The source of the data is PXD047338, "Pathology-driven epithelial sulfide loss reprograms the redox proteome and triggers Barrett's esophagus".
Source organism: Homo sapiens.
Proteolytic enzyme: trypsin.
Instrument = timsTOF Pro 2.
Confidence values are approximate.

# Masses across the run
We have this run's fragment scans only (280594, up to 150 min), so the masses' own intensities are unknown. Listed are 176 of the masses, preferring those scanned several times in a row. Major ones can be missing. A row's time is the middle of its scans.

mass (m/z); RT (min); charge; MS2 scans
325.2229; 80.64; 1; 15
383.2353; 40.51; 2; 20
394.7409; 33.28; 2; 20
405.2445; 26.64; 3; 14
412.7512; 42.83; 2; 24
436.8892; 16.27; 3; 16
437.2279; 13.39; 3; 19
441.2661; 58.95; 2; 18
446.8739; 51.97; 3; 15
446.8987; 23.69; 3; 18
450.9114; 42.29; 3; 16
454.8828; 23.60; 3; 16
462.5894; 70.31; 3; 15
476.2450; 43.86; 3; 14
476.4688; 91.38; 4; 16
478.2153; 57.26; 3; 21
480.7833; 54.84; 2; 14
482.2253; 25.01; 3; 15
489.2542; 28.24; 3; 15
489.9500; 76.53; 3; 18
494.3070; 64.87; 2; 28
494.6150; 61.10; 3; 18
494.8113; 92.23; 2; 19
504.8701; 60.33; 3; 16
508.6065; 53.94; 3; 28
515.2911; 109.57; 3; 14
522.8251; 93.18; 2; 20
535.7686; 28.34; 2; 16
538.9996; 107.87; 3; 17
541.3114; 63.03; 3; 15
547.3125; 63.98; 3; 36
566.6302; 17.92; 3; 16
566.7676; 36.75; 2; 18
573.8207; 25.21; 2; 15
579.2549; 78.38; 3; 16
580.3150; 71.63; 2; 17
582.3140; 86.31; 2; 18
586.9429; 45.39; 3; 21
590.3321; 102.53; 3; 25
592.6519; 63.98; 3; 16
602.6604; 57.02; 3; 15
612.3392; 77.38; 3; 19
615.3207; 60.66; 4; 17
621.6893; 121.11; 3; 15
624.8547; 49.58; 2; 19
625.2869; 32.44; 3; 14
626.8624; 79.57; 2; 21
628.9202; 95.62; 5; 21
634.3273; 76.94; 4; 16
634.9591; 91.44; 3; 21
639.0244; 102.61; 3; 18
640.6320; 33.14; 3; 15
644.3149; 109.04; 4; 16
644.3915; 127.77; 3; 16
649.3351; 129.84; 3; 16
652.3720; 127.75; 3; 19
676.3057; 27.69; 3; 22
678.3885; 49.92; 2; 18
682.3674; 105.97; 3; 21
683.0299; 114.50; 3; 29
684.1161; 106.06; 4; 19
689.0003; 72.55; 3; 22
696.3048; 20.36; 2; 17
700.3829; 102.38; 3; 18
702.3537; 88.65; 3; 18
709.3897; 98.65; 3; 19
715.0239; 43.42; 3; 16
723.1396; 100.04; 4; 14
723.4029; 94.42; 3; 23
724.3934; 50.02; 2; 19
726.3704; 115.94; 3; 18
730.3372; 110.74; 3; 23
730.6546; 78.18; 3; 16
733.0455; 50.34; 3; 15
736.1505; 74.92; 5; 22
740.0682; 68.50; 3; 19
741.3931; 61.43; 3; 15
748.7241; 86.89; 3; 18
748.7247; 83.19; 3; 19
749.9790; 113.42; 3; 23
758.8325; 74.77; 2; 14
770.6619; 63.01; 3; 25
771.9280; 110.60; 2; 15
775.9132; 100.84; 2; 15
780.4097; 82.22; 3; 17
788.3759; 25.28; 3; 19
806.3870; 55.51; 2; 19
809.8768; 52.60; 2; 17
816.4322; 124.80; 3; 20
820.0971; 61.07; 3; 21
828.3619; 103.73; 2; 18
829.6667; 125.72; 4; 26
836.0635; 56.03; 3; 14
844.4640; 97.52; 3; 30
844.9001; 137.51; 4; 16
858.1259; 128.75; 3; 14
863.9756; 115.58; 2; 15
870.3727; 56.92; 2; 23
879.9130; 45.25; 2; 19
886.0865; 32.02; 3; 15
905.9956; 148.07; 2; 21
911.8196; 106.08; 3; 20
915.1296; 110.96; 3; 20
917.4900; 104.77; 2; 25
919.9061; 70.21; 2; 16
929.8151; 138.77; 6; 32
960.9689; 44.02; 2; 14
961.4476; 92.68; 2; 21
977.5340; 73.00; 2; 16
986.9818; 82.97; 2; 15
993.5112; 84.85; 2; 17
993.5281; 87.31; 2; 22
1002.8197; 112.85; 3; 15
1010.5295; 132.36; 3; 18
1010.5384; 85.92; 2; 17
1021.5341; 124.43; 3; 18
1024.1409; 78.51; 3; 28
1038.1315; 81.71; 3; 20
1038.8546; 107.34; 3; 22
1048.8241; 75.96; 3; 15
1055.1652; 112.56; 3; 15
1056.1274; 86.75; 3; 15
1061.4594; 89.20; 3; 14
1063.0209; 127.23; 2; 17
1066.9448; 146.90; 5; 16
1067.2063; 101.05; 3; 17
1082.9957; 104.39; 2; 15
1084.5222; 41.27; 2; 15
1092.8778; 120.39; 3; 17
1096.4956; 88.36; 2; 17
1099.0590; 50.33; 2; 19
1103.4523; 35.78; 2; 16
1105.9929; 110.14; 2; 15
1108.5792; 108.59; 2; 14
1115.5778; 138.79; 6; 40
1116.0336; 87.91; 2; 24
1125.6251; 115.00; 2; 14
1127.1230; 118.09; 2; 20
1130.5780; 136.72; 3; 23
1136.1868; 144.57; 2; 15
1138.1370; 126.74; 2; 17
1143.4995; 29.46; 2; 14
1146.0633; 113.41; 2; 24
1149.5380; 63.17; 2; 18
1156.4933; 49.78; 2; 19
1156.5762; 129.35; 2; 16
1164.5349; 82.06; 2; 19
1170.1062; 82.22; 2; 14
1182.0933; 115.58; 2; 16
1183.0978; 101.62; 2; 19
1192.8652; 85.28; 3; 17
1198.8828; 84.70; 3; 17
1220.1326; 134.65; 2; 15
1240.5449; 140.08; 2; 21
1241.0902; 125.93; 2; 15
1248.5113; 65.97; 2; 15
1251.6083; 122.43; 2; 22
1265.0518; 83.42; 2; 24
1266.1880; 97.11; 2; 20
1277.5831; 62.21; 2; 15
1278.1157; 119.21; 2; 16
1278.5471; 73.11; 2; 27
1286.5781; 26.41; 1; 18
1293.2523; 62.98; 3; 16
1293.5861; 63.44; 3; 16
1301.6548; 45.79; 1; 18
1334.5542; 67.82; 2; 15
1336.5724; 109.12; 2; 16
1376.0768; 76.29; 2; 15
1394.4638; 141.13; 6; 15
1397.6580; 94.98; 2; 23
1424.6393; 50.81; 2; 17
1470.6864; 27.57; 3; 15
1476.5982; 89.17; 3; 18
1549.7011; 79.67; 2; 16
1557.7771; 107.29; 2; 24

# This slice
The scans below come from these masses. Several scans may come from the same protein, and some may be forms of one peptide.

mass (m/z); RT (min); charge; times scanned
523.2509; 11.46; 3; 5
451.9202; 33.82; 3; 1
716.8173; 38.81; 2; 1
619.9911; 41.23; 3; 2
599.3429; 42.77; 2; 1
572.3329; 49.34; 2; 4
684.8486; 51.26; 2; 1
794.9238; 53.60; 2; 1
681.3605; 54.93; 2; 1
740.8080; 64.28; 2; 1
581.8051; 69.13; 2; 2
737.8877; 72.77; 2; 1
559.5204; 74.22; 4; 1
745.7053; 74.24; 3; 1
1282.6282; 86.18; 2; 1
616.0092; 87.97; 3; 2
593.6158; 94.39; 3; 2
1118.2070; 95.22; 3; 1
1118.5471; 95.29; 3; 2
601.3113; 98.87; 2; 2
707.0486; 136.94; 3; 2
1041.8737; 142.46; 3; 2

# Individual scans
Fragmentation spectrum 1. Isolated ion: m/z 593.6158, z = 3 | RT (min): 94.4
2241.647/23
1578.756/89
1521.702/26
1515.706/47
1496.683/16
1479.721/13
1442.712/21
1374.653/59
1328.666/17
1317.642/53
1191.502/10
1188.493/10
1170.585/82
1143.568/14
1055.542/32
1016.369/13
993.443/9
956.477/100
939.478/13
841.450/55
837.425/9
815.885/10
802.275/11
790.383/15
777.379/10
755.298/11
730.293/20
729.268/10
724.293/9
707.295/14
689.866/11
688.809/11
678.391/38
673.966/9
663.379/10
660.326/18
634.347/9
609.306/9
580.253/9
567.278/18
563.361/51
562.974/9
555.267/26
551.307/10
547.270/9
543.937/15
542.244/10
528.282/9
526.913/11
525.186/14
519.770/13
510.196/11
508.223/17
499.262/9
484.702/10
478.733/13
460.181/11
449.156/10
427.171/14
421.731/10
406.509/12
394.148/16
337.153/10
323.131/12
Candidate: SLGM(+15.99)GFDVDYDFLKR (confidence 0.99)
Protein: Inter-alpha-trypsin inhibitor heavy chain H2 (ITIH2, P19823)
Ion assignments:
  519.770 y8-NH3 2+
  526.913 y13 3+
  528.282 y8 2+
  563.361 y4
  678.391 y5
  724.293 b7
  841.450 y6
  956.477 y7
  1055.542 y8
  1170.585 y9
  1317.642 y10
  1374.653 y11
  1521.702 y12
  1578.756 y13

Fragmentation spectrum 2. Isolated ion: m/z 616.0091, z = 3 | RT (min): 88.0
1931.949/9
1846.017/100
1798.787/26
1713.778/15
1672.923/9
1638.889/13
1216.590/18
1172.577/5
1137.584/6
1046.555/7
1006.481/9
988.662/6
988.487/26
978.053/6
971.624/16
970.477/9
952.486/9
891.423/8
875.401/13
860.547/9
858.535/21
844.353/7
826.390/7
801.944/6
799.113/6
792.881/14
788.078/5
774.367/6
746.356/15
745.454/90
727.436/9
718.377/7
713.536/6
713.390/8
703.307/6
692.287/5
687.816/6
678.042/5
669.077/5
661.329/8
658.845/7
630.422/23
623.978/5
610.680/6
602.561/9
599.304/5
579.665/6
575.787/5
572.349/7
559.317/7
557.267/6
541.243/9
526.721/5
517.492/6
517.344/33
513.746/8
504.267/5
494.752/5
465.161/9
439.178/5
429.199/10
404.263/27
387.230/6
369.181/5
Candidate: RLM(+15.99)PVDM(+15.99)ILISLGISR (confidence 0.60)
Protein: Taste receptor type 2 member 16 (TAS2R16, Q9NYV7), if the peptide is right
Ion assignments:
  429.199 b7-H2O 2+
  494.752 b8 2+
  727.436 y7-H2O
  745.454 y7
  858.535 y8
  875.401 b7
  970.477 b8-H2O
  971.624 y9
  988.487 b8
  1672.923 y15-NH3
  1846.017 p

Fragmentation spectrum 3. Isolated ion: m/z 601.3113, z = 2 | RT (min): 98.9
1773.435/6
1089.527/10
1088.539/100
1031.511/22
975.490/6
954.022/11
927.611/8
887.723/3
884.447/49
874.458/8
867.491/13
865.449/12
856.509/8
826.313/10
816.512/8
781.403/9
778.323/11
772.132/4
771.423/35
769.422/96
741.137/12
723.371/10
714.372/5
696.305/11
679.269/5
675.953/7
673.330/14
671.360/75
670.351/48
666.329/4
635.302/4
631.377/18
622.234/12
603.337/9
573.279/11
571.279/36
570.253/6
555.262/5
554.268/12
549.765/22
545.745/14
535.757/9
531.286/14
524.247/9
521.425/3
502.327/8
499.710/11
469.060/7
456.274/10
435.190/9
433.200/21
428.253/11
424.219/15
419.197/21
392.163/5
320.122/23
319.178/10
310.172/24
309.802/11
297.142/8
Candidate: LGFDVVFNYK (confidence 0.99)
Protein: Prostaglandin reductase 1 (PTGR1, Q14914)
Ion assignments:
  310.172 y2
  320.122 internal GFD
  424.219 y3
  433.200 b4
  524.247 internal VFNY
  535.757 y9-H2O 2+
  554.268 y4-NH3
  571.279 y4
  670.351 y5
  769.422 y6
  874.458 b8-H2O
  884.447 y7
  1031.511 y8
  1088.539 y9

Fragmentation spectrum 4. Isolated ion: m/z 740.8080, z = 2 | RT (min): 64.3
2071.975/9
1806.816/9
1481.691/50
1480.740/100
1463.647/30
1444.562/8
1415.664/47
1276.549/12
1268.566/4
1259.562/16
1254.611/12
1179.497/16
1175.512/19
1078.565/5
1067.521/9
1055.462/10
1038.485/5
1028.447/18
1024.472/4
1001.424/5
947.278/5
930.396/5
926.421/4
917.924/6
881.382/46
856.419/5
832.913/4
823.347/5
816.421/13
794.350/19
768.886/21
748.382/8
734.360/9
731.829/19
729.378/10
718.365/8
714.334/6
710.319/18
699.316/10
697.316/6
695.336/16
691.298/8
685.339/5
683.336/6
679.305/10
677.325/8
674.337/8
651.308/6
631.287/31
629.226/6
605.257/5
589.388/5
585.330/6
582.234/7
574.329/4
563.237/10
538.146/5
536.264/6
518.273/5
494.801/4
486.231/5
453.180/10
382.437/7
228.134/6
Candidate: M(+15.99)GTFFSYPEEEK (confidence 0.90)
Protein: SAM and SH3 domain-containing protein 1 (SASH1, O94885)
Ion assignments:
  453.180 b4
  582.234 b5-H2O
  631.287 y5
  794.350 y6
  881.382 y7
  1028.447 y8
  1175.512 y9
  1276.549 y10

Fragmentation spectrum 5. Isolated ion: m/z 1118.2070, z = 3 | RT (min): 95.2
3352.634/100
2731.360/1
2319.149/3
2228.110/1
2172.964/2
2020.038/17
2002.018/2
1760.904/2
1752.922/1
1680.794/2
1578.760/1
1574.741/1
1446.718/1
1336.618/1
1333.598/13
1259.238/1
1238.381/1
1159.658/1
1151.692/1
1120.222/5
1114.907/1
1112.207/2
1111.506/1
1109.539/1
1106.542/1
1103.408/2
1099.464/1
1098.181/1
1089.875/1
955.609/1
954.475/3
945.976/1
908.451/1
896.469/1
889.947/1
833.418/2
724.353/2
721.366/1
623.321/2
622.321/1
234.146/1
Candidate: VKEFLVSGSNVEAAM(+15.99)SLQLPEADAEVTASESK (confidence 0.90)
Protein: Protein AHNAK2 (AHNAK2, Q8IVF2)
Ion assignments:
  234.146 y2
  721.366 y7
  833.418 b16 2+
  889.947 b17 2+
  1112.207 p-H2O 3+
  1333.598 y13
  1446.718 y14
  1574.741 y15
  1578.760 b15
  1760.904 b17-H2O
  2002.018 b19-H2O
  2020.038 b19
  2228.110 b21-H2O
  2731.360 b26
  3352.634 p

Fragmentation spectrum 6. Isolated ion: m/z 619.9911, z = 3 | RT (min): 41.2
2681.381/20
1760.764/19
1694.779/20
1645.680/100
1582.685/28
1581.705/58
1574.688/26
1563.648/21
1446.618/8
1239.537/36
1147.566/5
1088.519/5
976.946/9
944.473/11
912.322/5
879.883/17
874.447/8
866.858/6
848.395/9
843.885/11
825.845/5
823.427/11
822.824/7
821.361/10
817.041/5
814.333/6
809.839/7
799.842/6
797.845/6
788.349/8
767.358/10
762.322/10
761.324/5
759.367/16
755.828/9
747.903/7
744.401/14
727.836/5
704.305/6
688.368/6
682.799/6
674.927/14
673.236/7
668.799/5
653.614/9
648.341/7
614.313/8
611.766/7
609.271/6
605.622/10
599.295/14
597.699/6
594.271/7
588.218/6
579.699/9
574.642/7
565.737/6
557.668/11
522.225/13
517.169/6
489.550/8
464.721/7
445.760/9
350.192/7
Candidate: no reliable match

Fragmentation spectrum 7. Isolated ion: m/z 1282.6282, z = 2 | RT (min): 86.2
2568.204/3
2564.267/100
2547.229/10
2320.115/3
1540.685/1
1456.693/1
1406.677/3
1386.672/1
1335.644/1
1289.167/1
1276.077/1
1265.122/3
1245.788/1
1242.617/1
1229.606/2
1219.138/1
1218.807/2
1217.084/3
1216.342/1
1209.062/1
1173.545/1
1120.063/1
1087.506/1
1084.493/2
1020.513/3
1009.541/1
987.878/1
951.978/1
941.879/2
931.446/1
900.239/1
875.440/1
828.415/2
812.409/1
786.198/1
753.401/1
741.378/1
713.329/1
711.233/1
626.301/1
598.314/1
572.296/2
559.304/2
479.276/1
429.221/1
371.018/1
Candidate: TVQTAAANAASTAASSAAQNAFKGNQI (confidence 0.60)
Protein: Secretory carrier-associated membrane protein 1 (SCAMP1, O15126), if the peptide is right
Ion assignments:
  559.304 y5
  572.296 b6
  626.301 b7-NH3
  828.415 b9
  1087.506 b24-NH3 2+
  1173.545 y25-H2O 2+
  1217.084 b26 2+
  1229.606 b14
  1335.644 y13
  1386.672 b16-NH3
  1406.677 y14
  1456.693 b17-H2O

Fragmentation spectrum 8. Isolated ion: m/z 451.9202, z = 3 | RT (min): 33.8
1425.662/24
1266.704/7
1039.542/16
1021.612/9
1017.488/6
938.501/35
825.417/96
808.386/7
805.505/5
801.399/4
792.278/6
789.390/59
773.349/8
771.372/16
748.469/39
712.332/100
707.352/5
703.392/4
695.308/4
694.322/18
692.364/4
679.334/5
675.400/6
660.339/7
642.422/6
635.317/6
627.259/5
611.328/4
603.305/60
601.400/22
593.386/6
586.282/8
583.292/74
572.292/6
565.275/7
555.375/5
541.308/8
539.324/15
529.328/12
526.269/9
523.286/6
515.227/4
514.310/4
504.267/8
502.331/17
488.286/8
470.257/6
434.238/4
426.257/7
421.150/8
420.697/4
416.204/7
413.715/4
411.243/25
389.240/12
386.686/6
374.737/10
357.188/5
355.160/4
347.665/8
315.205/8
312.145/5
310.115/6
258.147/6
Candidate: SKVTLLEGDHVR (confidence 0.99)
Protein: Cold shock domain-containing protein E1 (CSDE1, O75534)
Ion assignments:
  310.115 internal GDH
  315.205 b3
  347.665 y6-H2O 2+
  411.243 y3
  526.269 y4
  529.328 b5
  565.275 y5-H2O
  583.292 y5
  642.422 b6
  694.322 y6-H2O
  695.308 y6-NH3
  712.332 y6
  808.386 y7-NH3
  825.417 y7
  938.501 y8
  1039.542 y9
  1266.704 y11

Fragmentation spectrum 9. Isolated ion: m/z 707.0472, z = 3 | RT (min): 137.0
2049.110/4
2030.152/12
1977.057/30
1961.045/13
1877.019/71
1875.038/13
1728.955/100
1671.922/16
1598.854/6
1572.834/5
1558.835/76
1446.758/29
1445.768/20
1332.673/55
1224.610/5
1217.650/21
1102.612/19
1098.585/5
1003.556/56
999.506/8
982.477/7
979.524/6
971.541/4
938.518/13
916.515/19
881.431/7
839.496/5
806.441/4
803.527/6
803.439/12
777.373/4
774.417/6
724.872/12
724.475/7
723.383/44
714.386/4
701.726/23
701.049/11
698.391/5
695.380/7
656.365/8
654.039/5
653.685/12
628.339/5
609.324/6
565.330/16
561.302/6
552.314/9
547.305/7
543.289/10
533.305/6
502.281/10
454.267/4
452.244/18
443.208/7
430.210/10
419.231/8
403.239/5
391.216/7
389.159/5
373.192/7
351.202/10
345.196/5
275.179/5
Candidate: AATFGLILDDVSLTHLTFGK (confidence 0.99)
Protein: Prohibitin 1 (PHB1, P35232)
Ion assignments:
  351.202 y3
  373.192 b4-H2O
  419.231 internal TFGL
  430.210 b5-H2O
  452.244 y4
  502.281 y9 2+
  533.305 a6
  543.289 b6-H2O
  561.302 b6
  565.330 y5
  609.324 y11 2+
  656.365 b7-H2O
  701.049 p-H2O 3+
  714.386 y13-H2O 2+
  723.383 y13 2+
  803.439 y7
  916.515 y8
  938.518 y17 2+
  999.506 b10-H2O
  1003.556 y9
  1098.585 b11-H2O
  1102.612 y10
  1217.650 y11
  1332.673 y12
  1445.768 y13
  1558.835 y14
  1671.922 y15
  1728.955 y16
  1977.057 y18

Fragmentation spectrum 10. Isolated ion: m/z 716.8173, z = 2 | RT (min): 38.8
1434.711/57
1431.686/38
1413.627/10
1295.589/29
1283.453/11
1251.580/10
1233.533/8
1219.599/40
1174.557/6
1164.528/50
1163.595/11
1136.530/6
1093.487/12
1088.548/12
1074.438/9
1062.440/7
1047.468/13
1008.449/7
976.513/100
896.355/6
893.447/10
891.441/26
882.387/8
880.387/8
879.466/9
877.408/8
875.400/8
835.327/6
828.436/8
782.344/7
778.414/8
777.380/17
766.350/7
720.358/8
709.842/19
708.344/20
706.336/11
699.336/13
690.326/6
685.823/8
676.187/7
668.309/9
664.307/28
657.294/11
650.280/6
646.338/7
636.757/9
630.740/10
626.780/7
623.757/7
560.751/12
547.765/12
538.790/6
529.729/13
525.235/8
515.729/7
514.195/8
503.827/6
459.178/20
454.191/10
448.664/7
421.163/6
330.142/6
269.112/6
Candidate: SREYQLNDSASY (confidence 0.99)
Protein: Guanine nucleotide-binding protein G(i) subunit alpha-3 (GNAI3, P08754)
Ion assignments:
  269.112 y2
  664.307 b5
  777.380 b6
  891.441 b7
  1093.487 b9
  1136.530 a10
  1164.528 b10
  1233.533 b11-H2O
  1251.580 b11

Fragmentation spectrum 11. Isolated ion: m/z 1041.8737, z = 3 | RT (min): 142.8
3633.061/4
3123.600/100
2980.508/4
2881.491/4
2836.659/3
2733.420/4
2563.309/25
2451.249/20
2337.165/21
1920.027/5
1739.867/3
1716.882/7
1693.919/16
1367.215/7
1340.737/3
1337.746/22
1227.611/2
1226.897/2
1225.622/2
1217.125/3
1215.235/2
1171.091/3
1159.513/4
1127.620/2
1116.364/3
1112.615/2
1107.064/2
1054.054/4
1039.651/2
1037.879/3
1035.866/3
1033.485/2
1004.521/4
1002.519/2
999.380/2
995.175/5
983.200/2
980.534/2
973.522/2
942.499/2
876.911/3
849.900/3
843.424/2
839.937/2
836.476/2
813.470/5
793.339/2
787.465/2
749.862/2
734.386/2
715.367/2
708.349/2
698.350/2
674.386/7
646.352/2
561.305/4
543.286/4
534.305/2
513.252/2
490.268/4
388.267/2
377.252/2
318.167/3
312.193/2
Relative to scan 9, this peptide measures about 1004.48 Da heavier. Shared peaks include scan 9's b6. Moved by the same mass, divided by the ion's charge: that scan's y9 2+ to 1004.521 (y18 2+ here), y12 to 2337.165 (y21 here), y13 2+ to 1225.622 (y22 2+ here), y14 to 2563.309 (y23 here), y16 to 2733.420 (y25 here).
Candidate: AATFGLILDDVSLTHLTFGKEFTEAVEAK (confidence 0.90)
Protein: Prohibitin 1 (PHB1, P35232)
Ion assignments:
  543.286 b6-H2O
  561.305 b6
  674.386 b7
  787.465 b8
  1004.521 y18 2+
  1035.866 p-H2O 3+
  1054.054 y19 2+
  1107.064 b21-NH3 2+
  1217.125 y22-NH3 2+
  1225.622 y22 2+
  1367.215 y25 2+
  2337.165 y21
  2563.309 y23
  2733.420 y25
  3123.600 p

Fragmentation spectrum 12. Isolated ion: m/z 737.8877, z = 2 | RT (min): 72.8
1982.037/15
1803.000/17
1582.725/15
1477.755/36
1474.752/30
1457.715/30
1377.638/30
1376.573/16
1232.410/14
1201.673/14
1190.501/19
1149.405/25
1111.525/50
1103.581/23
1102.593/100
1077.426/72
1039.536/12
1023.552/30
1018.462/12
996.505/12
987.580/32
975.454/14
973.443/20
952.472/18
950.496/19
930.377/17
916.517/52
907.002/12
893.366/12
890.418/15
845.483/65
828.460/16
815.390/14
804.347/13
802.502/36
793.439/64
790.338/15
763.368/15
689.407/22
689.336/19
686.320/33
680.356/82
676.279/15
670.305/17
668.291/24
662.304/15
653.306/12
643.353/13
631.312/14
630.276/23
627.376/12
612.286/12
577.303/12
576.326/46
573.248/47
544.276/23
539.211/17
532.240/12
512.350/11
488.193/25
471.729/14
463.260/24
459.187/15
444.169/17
Candidate: DSAVDNALLLTQSK (confidence 0.99)
Protein: SAM and SH3 domain-containing protein 1 (SASH1, O94885)
Ion assignments:
  463.260 y4
  488.193 b5
  576.326 y5
  689.407 y6
  802.502 y7
  987.580 y9
  1102.593 y10
  1201.673 y11

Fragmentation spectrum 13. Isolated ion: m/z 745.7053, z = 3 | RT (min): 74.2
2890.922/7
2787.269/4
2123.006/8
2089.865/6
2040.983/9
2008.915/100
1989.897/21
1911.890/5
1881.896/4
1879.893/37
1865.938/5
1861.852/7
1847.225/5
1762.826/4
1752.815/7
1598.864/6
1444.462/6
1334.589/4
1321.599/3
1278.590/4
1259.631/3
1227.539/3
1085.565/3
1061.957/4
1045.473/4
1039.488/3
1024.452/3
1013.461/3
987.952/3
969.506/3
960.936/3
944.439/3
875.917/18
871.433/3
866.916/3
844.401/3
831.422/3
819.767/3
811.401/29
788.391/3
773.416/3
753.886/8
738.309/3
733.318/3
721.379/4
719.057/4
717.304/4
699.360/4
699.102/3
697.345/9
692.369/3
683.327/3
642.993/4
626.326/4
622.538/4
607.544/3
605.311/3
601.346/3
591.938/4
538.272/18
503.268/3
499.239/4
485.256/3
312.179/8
Candidate: LLEEEDLDELNIRDPEHR (confidence 0.90)
Protein: SAM and SH3 domain-containing protein 1 (SASH1, O94885)
Ion assignments:
  312.179 y2
  485.256 b4
  538.272 y4
  697.345 y11 2+
  753.886 y12 2+
  811.401 y13 2+
  866.916 y14-H2O 2+
  875.917 y14 2+
  1861.852 y15-H2O
  1879.893 y15
  2008.915 y16

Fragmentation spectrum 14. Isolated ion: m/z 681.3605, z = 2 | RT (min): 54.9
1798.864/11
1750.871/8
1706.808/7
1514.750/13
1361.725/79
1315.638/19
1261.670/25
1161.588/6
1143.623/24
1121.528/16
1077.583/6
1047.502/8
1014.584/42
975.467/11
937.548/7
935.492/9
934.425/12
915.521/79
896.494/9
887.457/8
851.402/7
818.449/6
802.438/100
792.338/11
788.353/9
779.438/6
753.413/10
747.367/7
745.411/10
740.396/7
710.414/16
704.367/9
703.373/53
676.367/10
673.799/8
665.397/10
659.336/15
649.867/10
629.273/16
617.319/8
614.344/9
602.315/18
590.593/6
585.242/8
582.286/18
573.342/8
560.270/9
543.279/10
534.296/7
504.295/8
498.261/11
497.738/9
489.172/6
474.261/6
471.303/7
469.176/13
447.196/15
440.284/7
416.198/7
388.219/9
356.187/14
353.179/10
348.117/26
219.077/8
Candidate: M(+15.99)AEVLVTGEQLR (confidence 0.99)
Protein: DEP domain-containing mTOR-interacting protein (DEPTOR, Q8TB45)
Ion assignments:
  219.077 b2
  348.117 b3
  447.196 b4
  560.270 b5
  602.315 y5
  659.336 b6
  703.373 y6
  802.438 y7
  915.521 y8
  1014.584 y9
  1143.623 y10

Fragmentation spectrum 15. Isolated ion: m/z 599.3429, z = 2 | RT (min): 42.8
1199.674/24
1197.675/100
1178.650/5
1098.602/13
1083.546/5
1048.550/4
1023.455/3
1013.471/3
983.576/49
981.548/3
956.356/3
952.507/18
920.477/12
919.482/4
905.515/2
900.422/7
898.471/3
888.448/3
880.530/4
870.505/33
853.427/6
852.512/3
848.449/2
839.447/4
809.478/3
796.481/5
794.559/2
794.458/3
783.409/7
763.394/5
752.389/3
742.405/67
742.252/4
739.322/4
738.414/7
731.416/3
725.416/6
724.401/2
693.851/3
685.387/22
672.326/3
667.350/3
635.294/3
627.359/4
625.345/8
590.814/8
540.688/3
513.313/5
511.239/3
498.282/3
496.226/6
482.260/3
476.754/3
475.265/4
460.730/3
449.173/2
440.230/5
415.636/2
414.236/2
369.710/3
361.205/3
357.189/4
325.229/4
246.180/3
Candidate: VDLKGPQVDVK (confidence 0.99)
Protein: Protein AHNAK2 (AHNAK2, Q8IVF2)
Ion assignments:
  246.180 y2
  361.205 y3
  369.710 b7 2+
  414.236 internal DLKG
  476.754 b9 2+
  513.313 b5
  685.387 y6
  724.401 y7-H2O
  738.414 b7
  742.405 y7
  870.505 y8
  952.507 b9
  983.576 y9
  1098.602 y10
  1197.675 p

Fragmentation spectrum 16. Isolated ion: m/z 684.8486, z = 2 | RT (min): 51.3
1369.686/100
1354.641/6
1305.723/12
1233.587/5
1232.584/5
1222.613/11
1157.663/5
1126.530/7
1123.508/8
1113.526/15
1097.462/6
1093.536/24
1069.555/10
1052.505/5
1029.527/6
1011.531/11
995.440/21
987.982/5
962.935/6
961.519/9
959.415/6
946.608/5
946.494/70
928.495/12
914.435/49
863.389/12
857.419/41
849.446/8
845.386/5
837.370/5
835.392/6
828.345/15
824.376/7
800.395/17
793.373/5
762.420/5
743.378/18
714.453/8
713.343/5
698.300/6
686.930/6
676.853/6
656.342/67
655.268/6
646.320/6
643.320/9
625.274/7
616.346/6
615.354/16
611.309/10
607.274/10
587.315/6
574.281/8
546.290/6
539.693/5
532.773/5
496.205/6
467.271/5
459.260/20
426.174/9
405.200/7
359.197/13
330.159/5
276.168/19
Candidate: FKM(+15.99)PSFGVSAPGK (confidence 0.99)
Protein: Protein AHNAK2 (AHNAK2, Q8IVF2)
Ion assignments:
  276.168 b2
  405.200 b3-H2O
  459.260 y5
  574.281 b11-H2O 2+
  611.309 y12 2+
  615.354 y7
  762.420 y8
  793.373 b7-H2O
  849.446 y9
  928.495 y10-H2O
  946.494 y10
  1093.536 y11
  1222.613 b12

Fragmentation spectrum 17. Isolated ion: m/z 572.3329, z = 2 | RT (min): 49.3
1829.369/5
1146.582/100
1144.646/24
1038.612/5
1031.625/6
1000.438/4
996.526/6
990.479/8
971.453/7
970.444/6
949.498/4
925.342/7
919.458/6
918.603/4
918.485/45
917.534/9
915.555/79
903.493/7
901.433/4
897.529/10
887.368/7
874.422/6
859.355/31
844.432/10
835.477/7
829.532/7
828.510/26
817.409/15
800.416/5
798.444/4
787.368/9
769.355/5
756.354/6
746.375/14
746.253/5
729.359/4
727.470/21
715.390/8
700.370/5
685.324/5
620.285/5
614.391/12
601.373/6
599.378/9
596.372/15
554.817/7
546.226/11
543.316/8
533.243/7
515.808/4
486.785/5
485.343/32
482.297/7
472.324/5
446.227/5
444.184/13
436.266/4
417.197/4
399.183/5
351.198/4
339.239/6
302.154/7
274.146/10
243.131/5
Candidate: DLSTIEPLKK (confidence 0.50); alternatively DISTLEPLKK (confidence 0.50)
Leucine and isoleucine cannot be told apart here.
Protein: Acidic leucine-rich nuclear phosphoprotein 32 family member A (ANP32A, P39687) (or a close relative)
Ion assignments (first sequence):
  339.239 internal PLK
  399.183 b4-H2O
  417.197 b4
  485.343 y4
  596.372 y5-H2O
  614.391 y5
  727.470 y6
  828.510 y7
  897.529 y8-H2O
  915.555 y8

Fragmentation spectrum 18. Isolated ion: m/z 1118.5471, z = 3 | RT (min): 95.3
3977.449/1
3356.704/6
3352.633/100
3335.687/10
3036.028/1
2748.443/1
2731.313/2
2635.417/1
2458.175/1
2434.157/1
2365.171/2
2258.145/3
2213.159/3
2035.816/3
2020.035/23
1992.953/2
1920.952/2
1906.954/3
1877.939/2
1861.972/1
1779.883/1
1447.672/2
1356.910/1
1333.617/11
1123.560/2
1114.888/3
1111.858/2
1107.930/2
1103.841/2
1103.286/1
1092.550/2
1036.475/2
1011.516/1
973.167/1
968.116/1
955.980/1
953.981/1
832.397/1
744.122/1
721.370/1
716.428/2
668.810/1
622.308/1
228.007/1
Candidate: VKEFLVSGSNVEAAM(+15.99)SLQLPEADAEVTASESK at M+1 (confidence 0.90)
Protein: Protein AHNAK2 (AHNAK2, Q8IVF2)
Ion assignments:
  622.308 y6
  716.428 b6
  721.370 y7
  832.397 y8-H2O
  953.981 b18 2+
  1036.475 y10
  1123.560 b21 2+
  1333.617 y13
  1906.954 b18
  1992.953 y19
  2020.035 b19
  2731.313 b26
  3352.633 p

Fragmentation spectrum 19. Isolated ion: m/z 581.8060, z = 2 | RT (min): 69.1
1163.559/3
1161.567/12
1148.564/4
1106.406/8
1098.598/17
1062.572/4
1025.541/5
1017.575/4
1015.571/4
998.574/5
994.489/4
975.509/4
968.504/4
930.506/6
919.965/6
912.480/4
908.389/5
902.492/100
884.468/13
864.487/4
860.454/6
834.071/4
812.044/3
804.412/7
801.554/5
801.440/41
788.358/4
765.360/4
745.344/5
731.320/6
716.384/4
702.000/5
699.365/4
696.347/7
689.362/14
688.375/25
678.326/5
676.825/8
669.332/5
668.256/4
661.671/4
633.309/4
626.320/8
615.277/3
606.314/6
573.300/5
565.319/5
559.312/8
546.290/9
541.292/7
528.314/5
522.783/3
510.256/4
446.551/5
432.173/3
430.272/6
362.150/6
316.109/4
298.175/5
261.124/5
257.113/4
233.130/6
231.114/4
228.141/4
Candidate: M(+15.99)ITIEEALAR (confidence 0.99)
Protein: SAM and SH3 domain-containing protein 1 (SASH1, O94885)
Ion assignments:
  233.130 a2
  261.124 b2
  298.175 b3-CH4SO
  430.272 y4
  559.312 y5
  573.300 p-NH3 2+
  688.375 y6
  801.440 y7
  884.468 y8-H2O
  902.492 y8
  1015.571 y9

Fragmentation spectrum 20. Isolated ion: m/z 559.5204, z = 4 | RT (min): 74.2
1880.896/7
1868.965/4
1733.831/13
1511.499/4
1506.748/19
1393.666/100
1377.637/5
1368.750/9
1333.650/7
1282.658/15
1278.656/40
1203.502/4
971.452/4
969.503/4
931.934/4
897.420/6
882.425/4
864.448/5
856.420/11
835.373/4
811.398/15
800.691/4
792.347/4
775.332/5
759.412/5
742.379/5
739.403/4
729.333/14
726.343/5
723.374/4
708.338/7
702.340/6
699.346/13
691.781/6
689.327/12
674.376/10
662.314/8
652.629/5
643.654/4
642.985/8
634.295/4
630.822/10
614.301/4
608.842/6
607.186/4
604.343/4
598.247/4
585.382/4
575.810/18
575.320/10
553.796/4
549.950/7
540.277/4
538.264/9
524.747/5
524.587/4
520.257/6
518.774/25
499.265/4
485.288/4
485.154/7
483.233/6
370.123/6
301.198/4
Candidate: LLEEEDLDELNIRDPEHR (confidence 0.90)
Protein: SAM and SH3 domain-containing protein 1 (SASH1, O94885)
Ion assignments:
  499.265 internal NIRD
  518.774 y8 2+
  520.257 y4-H2O
  538.264 y4
  575.320 y9 2+
  614.301 b5
  630.822 y10-H2O 2+
  729.333 b6
  811.398 y13 2+
  931.934 y15-NH3 2+
  1278.656 y10
  1393.666 y11
  1506.748 y12
  1733.831 y14-NH3

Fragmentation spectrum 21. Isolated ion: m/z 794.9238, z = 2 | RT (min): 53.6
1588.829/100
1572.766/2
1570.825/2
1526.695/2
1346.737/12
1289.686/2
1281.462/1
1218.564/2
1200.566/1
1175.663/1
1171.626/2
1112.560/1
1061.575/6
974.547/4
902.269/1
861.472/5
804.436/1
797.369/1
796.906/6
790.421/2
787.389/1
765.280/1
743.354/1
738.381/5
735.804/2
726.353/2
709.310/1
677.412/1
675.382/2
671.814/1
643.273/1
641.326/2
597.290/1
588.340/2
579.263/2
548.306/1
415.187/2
Candidate: unassigned

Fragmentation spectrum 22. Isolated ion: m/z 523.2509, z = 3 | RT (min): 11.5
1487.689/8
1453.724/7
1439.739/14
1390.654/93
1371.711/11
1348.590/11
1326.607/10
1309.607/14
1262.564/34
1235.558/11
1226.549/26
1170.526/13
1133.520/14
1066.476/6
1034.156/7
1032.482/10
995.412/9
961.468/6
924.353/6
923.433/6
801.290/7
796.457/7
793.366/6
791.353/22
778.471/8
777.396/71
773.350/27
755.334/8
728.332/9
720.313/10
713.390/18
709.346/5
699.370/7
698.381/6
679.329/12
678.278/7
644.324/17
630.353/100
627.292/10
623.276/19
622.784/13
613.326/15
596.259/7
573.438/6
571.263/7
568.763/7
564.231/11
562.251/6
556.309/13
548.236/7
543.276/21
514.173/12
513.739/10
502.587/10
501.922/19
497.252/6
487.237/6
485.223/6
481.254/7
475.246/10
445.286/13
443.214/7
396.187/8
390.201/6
Candidate: LKEGDTM(+15.99)M(+15.99)GQQVAK (confidence 0.90)
Protein: Prostaglandin reductase 1 (PTGR1, Q14914)
Ion assignments:
  396.187 b7 2+
  501.922 p-CH4SO 3+
  543.276 b5
  556.309 y5-NH3
  562.251 b10 2+
  613.326 y6-NH3
  627.292 b6-NH3
  630.353 y6
  644.324 b6
  713.390 y7-CH4SO
  773.350 b7-H2O
  777.396 y7
  791.353 b7
  995.412 b9
  1133.520 y11-CH4SO
  1262.564 y12-CH4SO
  1390.654 y13-CH4SO

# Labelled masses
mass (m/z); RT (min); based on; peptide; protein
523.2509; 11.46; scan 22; LKEGDTM(+15.99)M(+15.99)GQQVAK; PTGR1
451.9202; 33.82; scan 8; SKVTLLEGDHVR; CSDE1
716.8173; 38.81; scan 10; SREYQLNDSASY; GNAI3
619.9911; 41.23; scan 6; no label; -
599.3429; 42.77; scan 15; VDLKGPQVDVK; AHNAK2
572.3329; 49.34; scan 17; DLSTIEPLKK (I or L uncertain); ANP32A (or a close relative)
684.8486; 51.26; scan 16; FKM(+15.99)PSFGVSAPGK; AHNAK2
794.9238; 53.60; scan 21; no label; -
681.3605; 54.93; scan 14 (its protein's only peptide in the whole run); M(+15.99)AEVLVTGEQLR; DEPTOR (rests on one peptide)
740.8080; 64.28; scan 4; M(+15.99)GTFFSYPEEEK; SASH1
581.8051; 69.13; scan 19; M(+15.99)ITIEEALAR; SASH1
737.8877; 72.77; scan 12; DSAVDNALLLTQSK; SASH1
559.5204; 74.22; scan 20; LLEEEDLDELNIRDPEHR; SASH1
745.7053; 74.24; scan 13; LLEEEDLDELNIRDPEHR; SASH1
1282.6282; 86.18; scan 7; TVQTAAANAASTAASSAAQNAFKGNQI (uncertain); SCAMP1, if the peptide is right
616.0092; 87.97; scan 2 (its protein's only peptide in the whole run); RLM(+15.99)PVDM(+15.99)ILISLGISR (uncertain); TAS2R16, if the peptide is right (rests on one peptide)
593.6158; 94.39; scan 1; SLGM(+15.99)GFDVDYDFLKR; ITIH2
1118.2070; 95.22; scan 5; VKEFLVSGSNVEAAM(+15.99)SLQLPEADAEVTASESK; AHNAK2
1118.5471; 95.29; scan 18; VKEFLVSGSNVEAAM(+15.99)SLQLPEADAEVTASESK at M+1; AHNAK2
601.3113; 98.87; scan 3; LGFDVVFNYK; PTGR1
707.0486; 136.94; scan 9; AATFGLILDDVSLTHLTFGK; PHB1
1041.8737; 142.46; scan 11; AATFGLILDDVSLTHLTFGKEFTEAVEAK; PHB1

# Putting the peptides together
- Scans 3 and 22: 2 peptides of Prostaglandin reductase 1 (PTGR1, Q14914). These scans cover residues 57-70 and 185-194 of its 329 residues.
- Scans 4, 12, 13, 19 and 20: 4 peptides of SAM and SH3 domain-containing protein 1 (SASH1, O94885). These scans cover residues 200-209, 369-380, 667-684 and 885-898 of its 1247 residues.
- Scans 5, 15, 16 and 18: 3 peptides of Protein AHNAK2 (AHNAK2, Q8IVF2). These scans cover residues 838-850, 4559-4569 and 5232-5263 of its 5795 residues.
- Scans 9 and 11: 2 peptides of Prohibitin 1 (PHB1, P35232). These scans cover residues 158-186 of its 272 residues.